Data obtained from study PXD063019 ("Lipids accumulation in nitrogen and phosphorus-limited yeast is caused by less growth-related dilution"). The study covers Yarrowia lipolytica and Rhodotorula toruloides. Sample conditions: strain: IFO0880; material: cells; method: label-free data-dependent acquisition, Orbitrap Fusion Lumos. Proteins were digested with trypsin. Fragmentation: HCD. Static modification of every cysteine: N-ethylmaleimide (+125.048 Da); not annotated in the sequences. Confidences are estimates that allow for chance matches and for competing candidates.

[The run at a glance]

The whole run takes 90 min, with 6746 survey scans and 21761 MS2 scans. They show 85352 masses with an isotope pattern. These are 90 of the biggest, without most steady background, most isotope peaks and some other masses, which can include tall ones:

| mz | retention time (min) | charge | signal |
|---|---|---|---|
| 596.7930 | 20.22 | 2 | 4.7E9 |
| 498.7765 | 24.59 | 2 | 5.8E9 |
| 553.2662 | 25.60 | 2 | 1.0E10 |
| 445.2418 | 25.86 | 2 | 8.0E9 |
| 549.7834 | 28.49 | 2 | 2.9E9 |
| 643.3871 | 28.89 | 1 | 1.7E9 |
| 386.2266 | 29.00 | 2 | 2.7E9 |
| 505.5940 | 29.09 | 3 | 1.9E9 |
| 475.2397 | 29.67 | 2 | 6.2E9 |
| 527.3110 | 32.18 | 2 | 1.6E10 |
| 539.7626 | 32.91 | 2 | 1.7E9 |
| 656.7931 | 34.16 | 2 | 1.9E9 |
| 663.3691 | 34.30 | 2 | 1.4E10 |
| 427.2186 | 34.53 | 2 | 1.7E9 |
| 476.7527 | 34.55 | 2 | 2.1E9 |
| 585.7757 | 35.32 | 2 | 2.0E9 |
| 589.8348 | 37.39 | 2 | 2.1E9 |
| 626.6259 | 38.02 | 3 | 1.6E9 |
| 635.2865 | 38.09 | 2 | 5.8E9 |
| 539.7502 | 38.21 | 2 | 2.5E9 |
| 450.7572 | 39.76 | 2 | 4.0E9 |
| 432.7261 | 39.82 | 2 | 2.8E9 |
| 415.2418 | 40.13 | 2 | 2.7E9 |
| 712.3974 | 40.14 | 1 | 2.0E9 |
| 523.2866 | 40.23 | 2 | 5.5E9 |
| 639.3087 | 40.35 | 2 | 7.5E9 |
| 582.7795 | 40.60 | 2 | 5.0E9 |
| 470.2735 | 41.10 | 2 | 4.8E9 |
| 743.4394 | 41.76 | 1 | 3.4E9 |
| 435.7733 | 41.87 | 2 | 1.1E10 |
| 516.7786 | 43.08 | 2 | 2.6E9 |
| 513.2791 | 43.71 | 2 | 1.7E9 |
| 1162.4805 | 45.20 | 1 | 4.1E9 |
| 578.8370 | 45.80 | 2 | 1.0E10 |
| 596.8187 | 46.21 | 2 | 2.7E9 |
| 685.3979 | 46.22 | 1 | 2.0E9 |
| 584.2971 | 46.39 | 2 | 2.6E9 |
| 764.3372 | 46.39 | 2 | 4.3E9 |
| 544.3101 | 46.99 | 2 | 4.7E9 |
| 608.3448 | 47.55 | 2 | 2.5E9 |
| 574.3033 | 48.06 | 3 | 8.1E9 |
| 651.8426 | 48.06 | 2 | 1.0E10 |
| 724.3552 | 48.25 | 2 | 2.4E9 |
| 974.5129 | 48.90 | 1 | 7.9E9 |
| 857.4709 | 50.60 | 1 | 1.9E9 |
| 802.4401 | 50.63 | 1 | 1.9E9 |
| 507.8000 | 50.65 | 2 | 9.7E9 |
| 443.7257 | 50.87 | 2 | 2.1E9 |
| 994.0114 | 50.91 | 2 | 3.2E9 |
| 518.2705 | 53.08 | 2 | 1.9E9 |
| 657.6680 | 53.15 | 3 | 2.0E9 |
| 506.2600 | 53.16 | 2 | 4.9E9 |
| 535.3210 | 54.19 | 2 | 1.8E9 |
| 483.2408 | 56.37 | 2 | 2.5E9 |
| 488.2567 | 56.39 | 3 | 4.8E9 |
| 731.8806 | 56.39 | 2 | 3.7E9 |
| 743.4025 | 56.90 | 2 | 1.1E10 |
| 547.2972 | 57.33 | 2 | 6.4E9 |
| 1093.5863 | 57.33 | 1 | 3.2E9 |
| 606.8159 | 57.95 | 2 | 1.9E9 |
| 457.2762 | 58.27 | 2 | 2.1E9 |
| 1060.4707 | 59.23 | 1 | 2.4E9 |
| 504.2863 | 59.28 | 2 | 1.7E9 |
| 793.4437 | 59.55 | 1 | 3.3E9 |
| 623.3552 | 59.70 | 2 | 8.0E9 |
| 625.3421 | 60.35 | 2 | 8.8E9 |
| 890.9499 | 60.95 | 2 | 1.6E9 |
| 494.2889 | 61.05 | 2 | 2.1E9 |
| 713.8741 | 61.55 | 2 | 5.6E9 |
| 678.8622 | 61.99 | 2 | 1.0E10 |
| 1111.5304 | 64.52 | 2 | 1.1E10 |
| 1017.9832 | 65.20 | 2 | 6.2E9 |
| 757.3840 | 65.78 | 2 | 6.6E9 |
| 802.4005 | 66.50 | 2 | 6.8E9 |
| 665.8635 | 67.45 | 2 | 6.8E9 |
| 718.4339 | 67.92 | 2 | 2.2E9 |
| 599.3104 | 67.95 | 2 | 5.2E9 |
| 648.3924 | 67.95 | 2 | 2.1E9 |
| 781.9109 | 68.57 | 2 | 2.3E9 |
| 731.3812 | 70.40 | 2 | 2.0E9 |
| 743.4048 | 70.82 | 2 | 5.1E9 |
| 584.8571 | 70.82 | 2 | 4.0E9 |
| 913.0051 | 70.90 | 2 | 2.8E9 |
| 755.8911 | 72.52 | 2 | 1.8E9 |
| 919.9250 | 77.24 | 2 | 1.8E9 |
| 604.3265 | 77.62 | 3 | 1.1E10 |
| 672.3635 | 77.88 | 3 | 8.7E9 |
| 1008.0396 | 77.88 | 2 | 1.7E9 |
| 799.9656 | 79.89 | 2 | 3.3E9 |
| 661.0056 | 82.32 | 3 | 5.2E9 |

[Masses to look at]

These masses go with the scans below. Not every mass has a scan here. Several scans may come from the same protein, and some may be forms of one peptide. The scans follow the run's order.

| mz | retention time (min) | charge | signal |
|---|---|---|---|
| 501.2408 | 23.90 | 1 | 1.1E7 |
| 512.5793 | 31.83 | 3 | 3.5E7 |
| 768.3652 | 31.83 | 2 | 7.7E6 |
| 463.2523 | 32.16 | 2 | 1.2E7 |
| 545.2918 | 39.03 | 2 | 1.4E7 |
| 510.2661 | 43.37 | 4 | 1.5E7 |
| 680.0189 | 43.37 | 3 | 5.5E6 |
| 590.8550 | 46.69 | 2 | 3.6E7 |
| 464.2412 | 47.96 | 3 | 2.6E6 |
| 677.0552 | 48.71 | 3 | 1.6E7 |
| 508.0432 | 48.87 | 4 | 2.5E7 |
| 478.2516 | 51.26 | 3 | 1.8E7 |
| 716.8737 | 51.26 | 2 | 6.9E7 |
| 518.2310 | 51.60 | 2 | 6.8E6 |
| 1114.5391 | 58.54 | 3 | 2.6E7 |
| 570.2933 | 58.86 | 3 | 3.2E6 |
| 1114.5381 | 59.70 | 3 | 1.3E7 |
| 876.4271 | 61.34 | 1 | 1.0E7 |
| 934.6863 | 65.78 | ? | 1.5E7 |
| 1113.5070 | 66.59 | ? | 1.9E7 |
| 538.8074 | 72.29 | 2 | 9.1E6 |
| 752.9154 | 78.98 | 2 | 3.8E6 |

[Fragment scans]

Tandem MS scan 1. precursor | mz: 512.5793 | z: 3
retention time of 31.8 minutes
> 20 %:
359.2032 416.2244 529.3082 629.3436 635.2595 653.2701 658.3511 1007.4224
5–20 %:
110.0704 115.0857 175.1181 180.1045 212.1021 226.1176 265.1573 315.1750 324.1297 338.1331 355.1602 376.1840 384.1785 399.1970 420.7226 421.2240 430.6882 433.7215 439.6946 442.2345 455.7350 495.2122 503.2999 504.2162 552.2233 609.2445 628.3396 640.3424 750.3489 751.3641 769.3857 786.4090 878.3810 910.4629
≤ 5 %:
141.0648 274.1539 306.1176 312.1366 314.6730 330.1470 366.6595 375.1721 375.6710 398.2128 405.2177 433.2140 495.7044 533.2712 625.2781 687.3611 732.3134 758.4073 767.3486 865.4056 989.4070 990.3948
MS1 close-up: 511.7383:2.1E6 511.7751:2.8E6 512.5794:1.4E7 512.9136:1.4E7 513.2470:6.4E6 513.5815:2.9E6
Match: ADHPMTPQEIGPSR
P(correct): 0.99
Peaks accounted for: y1 175.12, y3 359.20, y3^2 180.10, y4 416.22, y5 529.31, y5^2 265.16, y6 658.35, y7 786.41, y8^2 442.23, b3 324.13, b5 552.22, b6 653.27, b8 878.38, b8^2 439.69, b9 1007.42, b9^2 504.22, y4-18 398.21, y4-17 399.20, y6-18 640.34, y7-17 769.39, y8-17^2 433.72, b3-18 306.12, b6-18 635.26, b7-18 732.31, b7-18^2 366.66, b8-18^2 430.69, b9-18 989.41, b9-17 990.39, b9-18^2 495.21, b9-17^2 495.70, a6 625.28, internal PQ 226.12, internal PMT-18 312.14, internal PMT 330.15, internal PQE 355.16, imm. H 110.07

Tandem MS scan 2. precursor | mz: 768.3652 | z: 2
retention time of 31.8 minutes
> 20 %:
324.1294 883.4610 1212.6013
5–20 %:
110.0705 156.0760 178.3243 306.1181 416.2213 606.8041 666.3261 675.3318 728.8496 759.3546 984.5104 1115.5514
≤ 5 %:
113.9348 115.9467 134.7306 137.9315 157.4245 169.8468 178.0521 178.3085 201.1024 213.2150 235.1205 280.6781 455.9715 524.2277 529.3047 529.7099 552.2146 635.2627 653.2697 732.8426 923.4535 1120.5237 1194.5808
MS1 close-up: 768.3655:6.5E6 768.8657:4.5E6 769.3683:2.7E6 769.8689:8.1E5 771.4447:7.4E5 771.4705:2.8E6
Same neutral mass as scan 1, in a different charge state and at about the same time. The peaks in common include scan 1's b3, b5, b6, y4 and y5.
Match: ADHPMTPQEIGPSR
P(correct): 0.99
Peaks accounted for: y4 416.22, y5 529.30, y8 883.46, y9 984.51, y10 1115.55, y11 1212.60, y11^2 606.80, y12^2 675.33, y13^2 732.84, b3 324.13, b5 552.21, b6 653.27, y11-18 1194.58, y12-18^2 666.33, b3-18 306.12, b6-18 635.26, a5 524.23, precursor-18^2 759.35, internal HP 235.12, imm. H 110.07

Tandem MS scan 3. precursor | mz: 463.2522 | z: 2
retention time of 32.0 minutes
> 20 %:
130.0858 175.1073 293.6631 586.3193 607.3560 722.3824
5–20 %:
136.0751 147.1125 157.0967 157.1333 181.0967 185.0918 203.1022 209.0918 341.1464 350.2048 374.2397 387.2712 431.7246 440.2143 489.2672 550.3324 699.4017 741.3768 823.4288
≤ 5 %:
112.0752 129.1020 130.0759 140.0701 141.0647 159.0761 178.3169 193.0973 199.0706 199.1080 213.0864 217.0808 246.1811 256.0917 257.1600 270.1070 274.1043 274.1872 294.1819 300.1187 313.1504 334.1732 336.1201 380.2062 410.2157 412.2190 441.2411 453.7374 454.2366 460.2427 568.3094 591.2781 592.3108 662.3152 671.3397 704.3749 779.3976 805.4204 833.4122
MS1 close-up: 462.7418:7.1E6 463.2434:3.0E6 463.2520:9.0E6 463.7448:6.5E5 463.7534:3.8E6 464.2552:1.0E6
Match: EPLPDGAVK
P(correct): 0.95
Peaks accounted for: y1 147.11, y2 246.18, y4 374.24, y5 489.27, y6 586.32, y6^2 293.66, y7 699.40, y7^2 350.20, b8 779.40, y1-18 129.10, y1-17 130.09, y6-18 568.31, b2-18 209.09, b6-18 591.28, b7-18 662.32, a2 199.11, internal PD-28 185.09, internal PD 213.09, internal PDG 270.11, internal PDGA 341.15, internal PDGAV 440.21
Probable second peptide in the scan: TTDGYLVR, charge 2, m/z 462.74; its peaks: b2 203.10, y2 274.19, y3 387.27, y4 550.33, y5 607.36, y6 722.38, y7 823.43

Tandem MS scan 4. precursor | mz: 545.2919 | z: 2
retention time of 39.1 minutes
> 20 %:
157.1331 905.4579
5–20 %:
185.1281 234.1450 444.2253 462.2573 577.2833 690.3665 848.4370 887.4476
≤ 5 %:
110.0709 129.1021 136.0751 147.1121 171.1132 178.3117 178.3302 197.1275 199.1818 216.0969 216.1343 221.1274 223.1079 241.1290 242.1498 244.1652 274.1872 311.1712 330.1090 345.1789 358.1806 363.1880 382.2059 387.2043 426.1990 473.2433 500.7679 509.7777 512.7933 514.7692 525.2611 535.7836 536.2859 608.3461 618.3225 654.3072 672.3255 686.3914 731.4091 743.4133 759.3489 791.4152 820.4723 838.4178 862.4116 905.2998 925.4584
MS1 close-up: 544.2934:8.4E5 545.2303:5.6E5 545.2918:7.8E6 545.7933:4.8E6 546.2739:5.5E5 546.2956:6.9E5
Match: ALGGTIDVESK
P(correct): 0.99
Peaks accounted for: y1 147.11, y2 234.15, y3 363.19, y4 462.26, y5 577.28, y6 690.37, y7 791.42, y8 848.44, y9 905.46, y10^2 509.78, b2 185.13, b3 242.15, y1-18 129.10, y2-18 216.13, y3-18 345.18, y7-18^2 387.20, y9-18 887.45, y9-18^2 444.23, y10-18^2 500.77, b5-18 382.21, b10-18 925.46, a2 157.13, precursor-18^2 536.29, internal LG 171.11, internal GGT 216.10

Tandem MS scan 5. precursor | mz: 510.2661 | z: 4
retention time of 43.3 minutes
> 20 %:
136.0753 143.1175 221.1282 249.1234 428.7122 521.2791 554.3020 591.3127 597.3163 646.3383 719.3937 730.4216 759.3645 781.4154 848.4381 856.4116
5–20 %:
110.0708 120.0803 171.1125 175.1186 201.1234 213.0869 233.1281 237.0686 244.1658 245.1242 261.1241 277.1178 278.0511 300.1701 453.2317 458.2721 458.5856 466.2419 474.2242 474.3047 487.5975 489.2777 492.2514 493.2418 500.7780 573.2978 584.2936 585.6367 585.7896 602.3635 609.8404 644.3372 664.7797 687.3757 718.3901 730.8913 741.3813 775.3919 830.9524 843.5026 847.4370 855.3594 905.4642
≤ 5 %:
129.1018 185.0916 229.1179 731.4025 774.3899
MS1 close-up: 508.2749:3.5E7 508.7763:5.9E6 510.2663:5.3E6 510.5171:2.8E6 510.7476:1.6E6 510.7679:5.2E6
Match: TFEVTSHQQHIQLSVQR
P(correct): 0.99
Peaks accounted for: y1 175.12, y4 489.28, y5 602.36, y6 730.42, y7 843.50, y11^2 687.38, y11^3 458.59, y12^2 730.89, y12^3 487.60, y13^2 781.42, y13^3 521.28, y14^2 830.95, y14^3 554.30, y15^3 597.32, y16^3 646.34, b2 249.12, b13^2 775.39, y10-18^2 609.84, a2 221.13, internal VT 201.12, internal EV 229.12, internal FE 277.12, imm. H 110.07, imm. F 120.08

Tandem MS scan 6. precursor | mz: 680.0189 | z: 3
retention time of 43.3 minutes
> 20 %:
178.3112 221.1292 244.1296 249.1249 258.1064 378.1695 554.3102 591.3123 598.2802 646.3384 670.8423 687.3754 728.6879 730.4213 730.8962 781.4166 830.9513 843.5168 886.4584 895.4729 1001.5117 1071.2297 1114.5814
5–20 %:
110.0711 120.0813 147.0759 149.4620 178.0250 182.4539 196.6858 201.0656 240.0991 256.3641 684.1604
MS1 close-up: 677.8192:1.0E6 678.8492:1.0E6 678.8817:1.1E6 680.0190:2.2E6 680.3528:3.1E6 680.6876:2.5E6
The same neutral mass as scan 5, at another charge and at about the same time. Recurring here: that scan's b2, y6, y7, y11^2, y12^2, y13^2, y14^2 and y16^3.
Match: TFEVTSHQQHIQLSVQR
P(correct): 0.90
Peaks accounted for: y6 730.42, y7 843.52, y11^2 687.38, y12^2 730.90, y13^2 781.42, y14^2 830.95, y15^2 895.47, y16^3 646.34, b2 249.12, b3 378.17, b10^2 598.28, y15-18^2 886.46, a2 221.13, imm. H 110.07, imm. F 120.08

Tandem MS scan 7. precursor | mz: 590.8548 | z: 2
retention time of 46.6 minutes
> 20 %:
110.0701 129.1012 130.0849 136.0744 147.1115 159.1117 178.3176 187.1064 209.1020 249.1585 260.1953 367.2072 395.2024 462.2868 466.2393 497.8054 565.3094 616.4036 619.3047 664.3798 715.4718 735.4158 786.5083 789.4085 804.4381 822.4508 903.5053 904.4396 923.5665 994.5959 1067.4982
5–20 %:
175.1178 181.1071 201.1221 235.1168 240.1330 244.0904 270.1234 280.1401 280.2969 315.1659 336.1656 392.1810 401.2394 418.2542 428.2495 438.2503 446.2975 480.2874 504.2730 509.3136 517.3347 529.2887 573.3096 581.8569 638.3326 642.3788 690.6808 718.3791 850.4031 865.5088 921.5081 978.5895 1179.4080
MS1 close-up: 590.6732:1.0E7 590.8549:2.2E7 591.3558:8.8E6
Match: SVAHAVVASVLK
P(correct): 0.99
Peaks accounted for: y1 147.11, y2 260.20, y4 446.30, y5 517.33, y6 616.40, y7 715.47, y8 786.51, y9 923.57, y9^2 462.29, y10 994.60, y10^2 497.81, b2 187.11, b4 395.20, b5 466.24, b6 565.31, b7 664.38, b8 735.42, b9 822.45, b10 921.51, y1-18 129.10, y1-17 130.08, b3-18 240.13, b9-18 804.44, b10-18 903.51, a2 159.11, a4 367.21, precursor-18^2 581.86, internal AH-28 181.11, internal AH 209.10, internal AHA 280.14, imm. H 110.07

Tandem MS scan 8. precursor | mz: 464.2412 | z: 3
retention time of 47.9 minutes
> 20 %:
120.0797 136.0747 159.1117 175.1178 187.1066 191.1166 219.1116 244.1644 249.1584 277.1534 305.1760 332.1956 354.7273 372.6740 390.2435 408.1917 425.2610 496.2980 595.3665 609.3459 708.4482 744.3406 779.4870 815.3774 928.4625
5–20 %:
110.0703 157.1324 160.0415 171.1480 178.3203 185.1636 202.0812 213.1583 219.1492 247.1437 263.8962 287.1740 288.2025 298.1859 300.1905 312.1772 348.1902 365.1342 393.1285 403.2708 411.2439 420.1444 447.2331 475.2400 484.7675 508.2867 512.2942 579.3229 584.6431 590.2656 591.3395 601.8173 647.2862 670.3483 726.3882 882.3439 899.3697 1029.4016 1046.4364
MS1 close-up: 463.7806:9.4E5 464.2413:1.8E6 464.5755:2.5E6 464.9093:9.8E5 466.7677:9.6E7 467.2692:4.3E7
Match: SVIYLAPGDYHR
P(correct): 0.99
Peaks accounted for: y1 175.12, y2 312.18, y3 475.24, y4 590.27, y5 647.29, y6 744.34, y6^2 372.67, y7 815.38, y7^2 408.19, y8 928.46, b2 187.11, b3 300.19, a2 159.11, internal YLA 348.19, imm. H 110.07, imm. Y 136.07

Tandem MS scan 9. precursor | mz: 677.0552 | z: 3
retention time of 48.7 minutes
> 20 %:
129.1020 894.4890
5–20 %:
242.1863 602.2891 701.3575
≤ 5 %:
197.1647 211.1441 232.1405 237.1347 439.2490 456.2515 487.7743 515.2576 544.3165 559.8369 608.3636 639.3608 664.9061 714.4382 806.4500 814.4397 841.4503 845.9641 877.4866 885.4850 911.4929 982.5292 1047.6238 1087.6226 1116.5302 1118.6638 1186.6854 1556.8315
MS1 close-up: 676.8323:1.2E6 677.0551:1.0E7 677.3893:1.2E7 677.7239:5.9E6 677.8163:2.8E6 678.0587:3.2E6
Match: LKPGVRPIADAPLVSPADGR
P(correct): 0.90
Peaks accounted for: y2 232.14, y5 515.26, y6 602.29, y7 701.36, y8 814.44, y9 911.49, y9^2 456.25, y10 982.53, y17^2 845.96, y18^2 894.49, y19^3 639.36, b2 242.19, b10 1047.62, b11 1118.66, b11^2 559.84, b12^2 608.36, b13^2 664.91, b14^2 714.44, y18-18^2 885.49, internal PI 211.14

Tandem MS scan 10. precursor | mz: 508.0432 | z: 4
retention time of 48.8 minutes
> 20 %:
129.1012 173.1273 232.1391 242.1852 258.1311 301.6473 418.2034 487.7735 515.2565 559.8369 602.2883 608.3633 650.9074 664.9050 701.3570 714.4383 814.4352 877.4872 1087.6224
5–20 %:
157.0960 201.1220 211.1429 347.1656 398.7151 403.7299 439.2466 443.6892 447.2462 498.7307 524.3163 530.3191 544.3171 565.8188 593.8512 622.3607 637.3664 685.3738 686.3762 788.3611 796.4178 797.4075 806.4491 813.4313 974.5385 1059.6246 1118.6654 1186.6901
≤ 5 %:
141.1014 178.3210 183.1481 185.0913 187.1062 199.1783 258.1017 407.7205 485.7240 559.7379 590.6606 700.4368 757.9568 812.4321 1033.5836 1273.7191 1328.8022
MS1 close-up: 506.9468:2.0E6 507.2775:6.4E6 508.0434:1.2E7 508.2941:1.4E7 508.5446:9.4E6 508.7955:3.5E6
Same neutral mass as scan 9, at another charge and at about the same time. The peaks in common include scan 9's b12^2, b13^2, b14^2, y2, y5, y6, y7 and y8.
Match: LKPGVRPIADAPLVSPADGR
P(correct): 0.99
Peaks accounted for: y2 232.14, y3 347.17, y4 418.20, y5 515.26, y5^2 258.13, y6 602.29, y6^2 301.65, y7 701.36, y8 814.44, y8^2 407.72, b2 242.19, b10^2 524.32, b11 1118.67, b11^2 559.84, b12^2 608.36, b13 1328.80, b13^2 664.91, b14^2 714.44, b15^2 757.96, y8-17 797.41, y8-18^2 398.72, y9-18^2 447.25, internal GV-28 129.10, internal GV 157.10, internal PI-28 183.15, internal SP 185.09, internal VS 187.11, internal PI 211.14

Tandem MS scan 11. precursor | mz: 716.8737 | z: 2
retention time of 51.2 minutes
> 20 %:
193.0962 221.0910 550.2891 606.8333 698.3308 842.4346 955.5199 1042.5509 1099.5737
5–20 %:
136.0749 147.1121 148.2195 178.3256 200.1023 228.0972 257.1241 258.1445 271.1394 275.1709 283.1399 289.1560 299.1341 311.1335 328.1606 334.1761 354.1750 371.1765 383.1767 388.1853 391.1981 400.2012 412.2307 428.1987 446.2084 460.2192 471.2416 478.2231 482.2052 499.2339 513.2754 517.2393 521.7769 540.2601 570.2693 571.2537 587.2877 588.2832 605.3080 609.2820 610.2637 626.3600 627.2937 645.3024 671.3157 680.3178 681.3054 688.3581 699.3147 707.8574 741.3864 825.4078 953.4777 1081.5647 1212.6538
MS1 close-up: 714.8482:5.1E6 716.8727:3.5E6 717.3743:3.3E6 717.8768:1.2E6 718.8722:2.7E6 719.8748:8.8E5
Match: GYIGSITDITHQK
P(correct): 0.99
Peaks accounted for: y1 147.11, y2 275.17, y3 412.23, y4 513.28, y5 626.36, y6 741.39, y7 842.43, y8 955.52, y9 1042.55, y9^2 521.78, y10 1099.57, y10^2 550.29, y11 1212.65, y11^2 606.83, y12^2 688.36, b2 221.09, b3 334.18, b4 391.20, b5 478.22, y2-17 258.14, y7-17 825.41, y10-18 1081.56, b5-18 460.22, a2 193.10, imm. Y 136.07

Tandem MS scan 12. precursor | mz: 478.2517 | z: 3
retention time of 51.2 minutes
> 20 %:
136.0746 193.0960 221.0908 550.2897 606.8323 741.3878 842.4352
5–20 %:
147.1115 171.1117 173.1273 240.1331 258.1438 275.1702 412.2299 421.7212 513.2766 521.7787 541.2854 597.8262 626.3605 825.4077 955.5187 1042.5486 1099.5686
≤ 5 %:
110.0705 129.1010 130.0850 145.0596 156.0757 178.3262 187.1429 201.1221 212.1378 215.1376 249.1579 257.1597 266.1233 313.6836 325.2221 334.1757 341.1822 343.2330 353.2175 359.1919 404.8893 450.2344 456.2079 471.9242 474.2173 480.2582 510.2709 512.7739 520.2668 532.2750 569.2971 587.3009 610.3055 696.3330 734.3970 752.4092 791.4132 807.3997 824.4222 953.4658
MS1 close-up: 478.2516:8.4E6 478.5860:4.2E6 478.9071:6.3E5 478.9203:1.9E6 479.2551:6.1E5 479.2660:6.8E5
The same neutral mass as scan 11, in a different charge state and at about the same time. Recurring here: scan 11's y6, y7, y8, y9, y9^2, y10, y10^2 and y11^2.
Match: GYIGSITDITHQK
P(correct): 0.99
Peaks accounted for: y1 147.11, y2 275.17, y3 412.23, y4 513.28, y5 626.36, y5^2 313.68, y6 741.39, y7 842.44, y7^2 421.72, y8 955.52, y9 1042.55, y9^2 521.78, y10 1099.57, y10^2 550.29, y11^2 606.83, y11^3 404.89, b2 221.09, b3 334.18, y1-18 129.10, y1-17 130.09, y2-18 257.16, y2-17 258.14, y7-18 824.42, y7-17 825.41, y9-18^2 512.77, y10-18^2 541.29, y11-18^2 597.83, a2 193.10, internal GS 145.06, internal IG 171.11, internal SI-28 173.13, internal IT-28 187.14, internal SI 201.12, internal IT 215.14, internal HQ 266.12, internal GSIT 359.19, internal ITHQ 480.26, imm. H 110.07, imm. Y 136.07

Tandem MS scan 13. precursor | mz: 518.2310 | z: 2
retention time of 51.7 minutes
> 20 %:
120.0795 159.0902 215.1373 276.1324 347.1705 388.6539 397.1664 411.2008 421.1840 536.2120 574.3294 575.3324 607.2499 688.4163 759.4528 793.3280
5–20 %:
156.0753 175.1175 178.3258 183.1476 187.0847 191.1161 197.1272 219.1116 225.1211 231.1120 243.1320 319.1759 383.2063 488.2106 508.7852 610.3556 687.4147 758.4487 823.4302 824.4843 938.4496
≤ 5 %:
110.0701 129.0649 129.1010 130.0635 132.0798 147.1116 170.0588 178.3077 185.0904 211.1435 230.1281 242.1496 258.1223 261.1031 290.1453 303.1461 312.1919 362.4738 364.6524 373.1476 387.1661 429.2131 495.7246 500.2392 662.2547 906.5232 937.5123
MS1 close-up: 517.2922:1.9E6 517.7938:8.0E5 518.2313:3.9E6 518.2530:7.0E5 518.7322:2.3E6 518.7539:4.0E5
Match: ELWADMDR
P(correct): 0.99
Peaks accounted for: y1 175.12, y2 290.15, y3 421.18, y4 536.21, y5 607.25, y6 793.33, y6^2 397.17, b2 243.13, b3 429.21, y6-17^2 388.65, b2-18 225.12, b3-18 411.20, a2 215.14, internal WA-28 230.13, internal WA 258.12, internal WAD 373.15, imm. W 159.09
Probable second peptide in the scan: GAFAIGTQIR, charge 2, m/z 517.29; its peaks: b2 129.06, b3 276.13, b4 347.17, y5 574.33, y6 687.41, y7 758.45

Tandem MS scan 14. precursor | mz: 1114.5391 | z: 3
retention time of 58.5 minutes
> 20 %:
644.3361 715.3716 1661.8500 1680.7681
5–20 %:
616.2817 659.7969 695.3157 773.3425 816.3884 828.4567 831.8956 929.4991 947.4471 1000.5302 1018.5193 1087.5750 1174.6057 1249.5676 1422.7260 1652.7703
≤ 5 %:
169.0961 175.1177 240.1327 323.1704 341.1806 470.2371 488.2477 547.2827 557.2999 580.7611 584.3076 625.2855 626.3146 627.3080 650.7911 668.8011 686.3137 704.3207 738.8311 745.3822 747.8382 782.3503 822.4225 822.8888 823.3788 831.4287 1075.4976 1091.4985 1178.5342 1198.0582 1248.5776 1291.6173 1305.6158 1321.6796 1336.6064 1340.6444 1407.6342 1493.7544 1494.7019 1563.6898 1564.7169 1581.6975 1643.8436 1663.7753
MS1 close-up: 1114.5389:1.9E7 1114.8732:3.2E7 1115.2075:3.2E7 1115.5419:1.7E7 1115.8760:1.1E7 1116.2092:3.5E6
Match: RLATDSTSDGSSASASSVPAATFSSATLAPPSSTR
P(correct): 0.99
Peaks accounted for: y1 175.12, y5 547.28, y7 715.37, y8 828.46, y9 929.50, y10 1000.53, y11 1087.58, y12 1174.61, y13 1321.68, y14 1422.73, y15 1493.75, y17 1661.85, y17^2 831.43, b5 557.30, b6 644.34, b7 745.38, b9 947.45, b11 1091.50, b12 1178.53, b13 1249.57, b13^2 625.29, b14 1336.61, b14^2 668.80, b15 1407.63, b15^2 704.32, b16^2 747.84, b17 1581.70, b18 1680.77, y17-18 1643.84, y17-18^2 822.42, b6-17 627.31, b12-18^2 580.76, b13-18^2 616.28, b14-18^2 659.80, b15-18^2 695.32, b16-18^2 738.83, b17-18 1563.69, b17-18^2 782.35, b23-18^2 1075.50, b26-18^2 1198.06, b27-18^2 1248.58, b28-17^2 1305.62, b29-18^2 1340.64, a18 1652.77, internal PA 169.10, internal PAA 240.13, internal PAAT 341.18, internal PAATF 488.25

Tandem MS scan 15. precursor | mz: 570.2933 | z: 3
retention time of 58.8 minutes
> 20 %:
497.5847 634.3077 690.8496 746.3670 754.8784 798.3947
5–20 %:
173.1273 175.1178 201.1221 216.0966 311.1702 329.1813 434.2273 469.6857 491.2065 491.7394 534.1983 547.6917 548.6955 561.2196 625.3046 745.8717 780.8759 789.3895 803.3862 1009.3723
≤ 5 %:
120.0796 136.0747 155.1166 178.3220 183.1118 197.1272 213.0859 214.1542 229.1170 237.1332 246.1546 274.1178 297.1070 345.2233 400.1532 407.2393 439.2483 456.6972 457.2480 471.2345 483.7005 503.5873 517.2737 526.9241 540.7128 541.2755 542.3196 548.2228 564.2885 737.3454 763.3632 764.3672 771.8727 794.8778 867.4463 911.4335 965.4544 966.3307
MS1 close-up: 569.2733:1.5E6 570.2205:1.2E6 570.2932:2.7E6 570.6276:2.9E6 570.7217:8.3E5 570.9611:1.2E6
Match: LSQLEGVDLEMYRR
P(correct): 0.99
Peaks accounted for: y1 175.12, y6 867.45, y6^2 434.23, y7^2 491.74, y8^2 541.28, y10^2 634.31, y11^2 690.85, y12^2 754.88, y12^3 503.59, y13^2 798.39, b2 201.12, b3 329.18, y5-17 737.35, y7-17 965.45, y10-18^2 625.30, y12-18^2 745.87, y12-17^2 746.37, y13-18^2 789.39, b2-18 183.11, b3-18 311.17, a2 173.13, precursor-18^3 564.29, internal SQ 216.10, internal DL 229.12, imm. Y 136.07

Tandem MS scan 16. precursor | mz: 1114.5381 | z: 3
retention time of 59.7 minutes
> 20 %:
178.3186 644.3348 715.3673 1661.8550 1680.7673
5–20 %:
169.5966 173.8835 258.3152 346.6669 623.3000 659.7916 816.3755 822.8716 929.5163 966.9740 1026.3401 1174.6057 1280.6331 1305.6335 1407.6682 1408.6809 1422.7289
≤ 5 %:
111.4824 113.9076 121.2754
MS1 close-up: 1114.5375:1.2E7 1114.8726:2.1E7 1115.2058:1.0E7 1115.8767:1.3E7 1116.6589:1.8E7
Same precursor as scan 14. The peaks in common include scan 14's b6, b18, y7, y9, y12, y14 and y17.
Match: RLATDSTSDGSSASASSVPAATFSSATLAPPSSTR
P(correct): 0.60
Peaks accounted for: y7 715.37, y9 929.52, y12 1174.61, y14 1422.73, y17 1661.86, b6 644.33, b18 1680.77, b14-18^2 659.79, b28-17^2 1305.63

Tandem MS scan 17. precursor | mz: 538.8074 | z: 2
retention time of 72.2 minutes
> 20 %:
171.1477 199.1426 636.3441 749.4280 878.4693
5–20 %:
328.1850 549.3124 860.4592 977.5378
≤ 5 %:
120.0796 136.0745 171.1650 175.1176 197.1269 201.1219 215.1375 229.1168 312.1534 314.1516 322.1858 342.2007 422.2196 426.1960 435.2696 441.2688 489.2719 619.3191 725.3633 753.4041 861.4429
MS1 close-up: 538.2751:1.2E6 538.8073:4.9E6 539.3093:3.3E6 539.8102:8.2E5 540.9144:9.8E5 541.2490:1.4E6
Match: VVELSNLFR
P(correct): 0.99
Peaks accounted for: y1 175.12, y2 322.19, y3 435.27, y4 549.31, y5 636.34, y6 749.43, y7 878.47, y8 977.54, y8^2 489.27, b2 199.14, b3 328.19, b4 441.27, y5-17 619.32, y7-18 860.46, y7-17 861.44, a2 171.15, internal LS 201.12, internal VE 229.12, internal VEL 342.20, imm. F 120.08

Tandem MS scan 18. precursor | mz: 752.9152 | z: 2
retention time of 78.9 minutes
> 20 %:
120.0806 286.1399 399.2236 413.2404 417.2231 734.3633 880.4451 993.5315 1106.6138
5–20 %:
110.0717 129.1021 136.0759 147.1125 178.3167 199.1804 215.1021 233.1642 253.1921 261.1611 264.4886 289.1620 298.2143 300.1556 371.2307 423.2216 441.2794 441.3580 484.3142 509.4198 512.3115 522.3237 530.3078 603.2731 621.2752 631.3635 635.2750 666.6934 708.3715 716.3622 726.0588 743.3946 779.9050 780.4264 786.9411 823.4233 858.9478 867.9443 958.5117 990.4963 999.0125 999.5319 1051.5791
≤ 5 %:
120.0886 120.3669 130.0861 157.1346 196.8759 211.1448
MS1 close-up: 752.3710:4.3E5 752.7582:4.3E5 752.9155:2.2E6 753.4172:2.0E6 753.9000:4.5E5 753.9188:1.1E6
Match: VDALLLGADDYIVK
P(correct): 0.99
Peaks accounted for: y1 147.11, y4 522.32, y7 823.42, y8 880.45, y9 993.53, y10 1106.61, b2 215.10, b3 286.14, b4 399.22, b5 512.31, y1-18 129.10, y1-17 130.09, y6-18 734.36, a4 371.23, a5 484.31, internal ALL 298.21, internal DAL 300.16, internal DALL 413.24, imm. Y 136.08

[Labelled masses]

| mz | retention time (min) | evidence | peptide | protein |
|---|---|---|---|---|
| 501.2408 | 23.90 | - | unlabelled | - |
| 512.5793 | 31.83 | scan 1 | ADHPMTPQEIGPSR | CnHHK4 protein (A0A2S9ZWT2) |
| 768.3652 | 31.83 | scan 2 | ADHPMTPQEIGPSR | CnHHK4 protein (A0A2S9ZWT2) |
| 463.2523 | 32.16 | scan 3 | EPLPDGAVK | PSD1 |
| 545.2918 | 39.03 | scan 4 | ALGGTIDVESK | CnHHK4 protein (A0A2S9ZWT2) |
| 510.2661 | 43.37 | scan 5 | TFEVTSHQQHIQLSVQR | CnHHK4 protein (A0A2S9ZWT2) |
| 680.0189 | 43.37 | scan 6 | TFEVTSHQQHIQLSVQR | CnHHK4 protein (A0A2S9ZWT2) |
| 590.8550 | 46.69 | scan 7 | SVAHAVVASVLK | Vacuolar protein sorting-associated protein 35 (A0A061BEH6) |
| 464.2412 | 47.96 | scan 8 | SVIYLAPGDYHR | PSD1 |
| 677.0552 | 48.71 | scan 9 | LKPGVRPIADAPLVSPADGR | PSD1 |
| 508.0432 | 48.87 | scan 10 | LKPGVRPIADAPLVSPADGR | PSD1 |
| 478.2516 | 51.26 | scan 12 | GYIGSITDITHQK | CnHHK4 protein (A0A2S9ZWT2) |
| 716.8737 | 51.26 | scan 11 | GYIGSITDITHQK | CnHHK4 protein (A0A2S9ZWT2) |
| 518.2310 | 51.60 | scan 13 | ELWADMDR | CnHHK4 protein (A0A2S9ZWT2) |
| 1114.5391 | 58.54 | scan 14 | RLATDSTSDGSSASASSVPAATFSSATLAPPSSTR | CnHHK4 protein (A0A2S9ZWT2) |
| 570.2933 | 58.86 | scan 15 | LSQLEGVDLEMYRR | Vacuolar protein sorting-associated protein 35 (A0A061BEH6) |
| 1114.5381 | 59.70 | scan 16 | RLATDSTSDGSSASASSVPAATFSSATLAPPSSTR (uncertain) | CnHHK4 protein (A0A2S9ZWT2), if the peptide is right |
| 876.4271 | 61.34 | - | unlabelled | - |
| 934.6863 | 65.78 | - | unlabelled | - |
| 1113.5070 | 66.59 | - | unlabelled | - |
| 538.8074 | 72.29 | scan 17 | VVELSNLFR | CnHHK4 protein (A0A2S9ZWT2) |
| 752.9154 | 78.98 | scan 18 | VDALLLGADDYIVK | CnHHK4 protein (A0A2S9ZWT2) |

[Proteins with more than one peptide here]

- Scans 1, 2, 4, 5, 6, 11, 12, 13, 14, 17 and 18: 8 peptides of CnHHK4 protein (AAT19DRAFT_11443, A0A2S9ZWT2). These scans cover residues 22-56, 799-806, 976-989, 1552-1560, 1672-1682, 1876-1889, 2031-2043 and 2179-2195 of its 2546 residues. Scan 16 may belong here too.
- Scans 3, 8, 9 and 10: 3 peptides of Phosphatidylserine decarboxylase proenzyme 1, mitochondrial (PSD1, A0A061BR56). These scans cover residues 174-182, 254-273 and 405-416 of its 565 residues.
- Scans 7 and 15: 2 peptides of Vacuolar protein sorting-associated protein 35 (RHTO0S_17e01596g, A0A061BEH6). These scans cover residues 224-237 and 529-540 of its 1002 residues.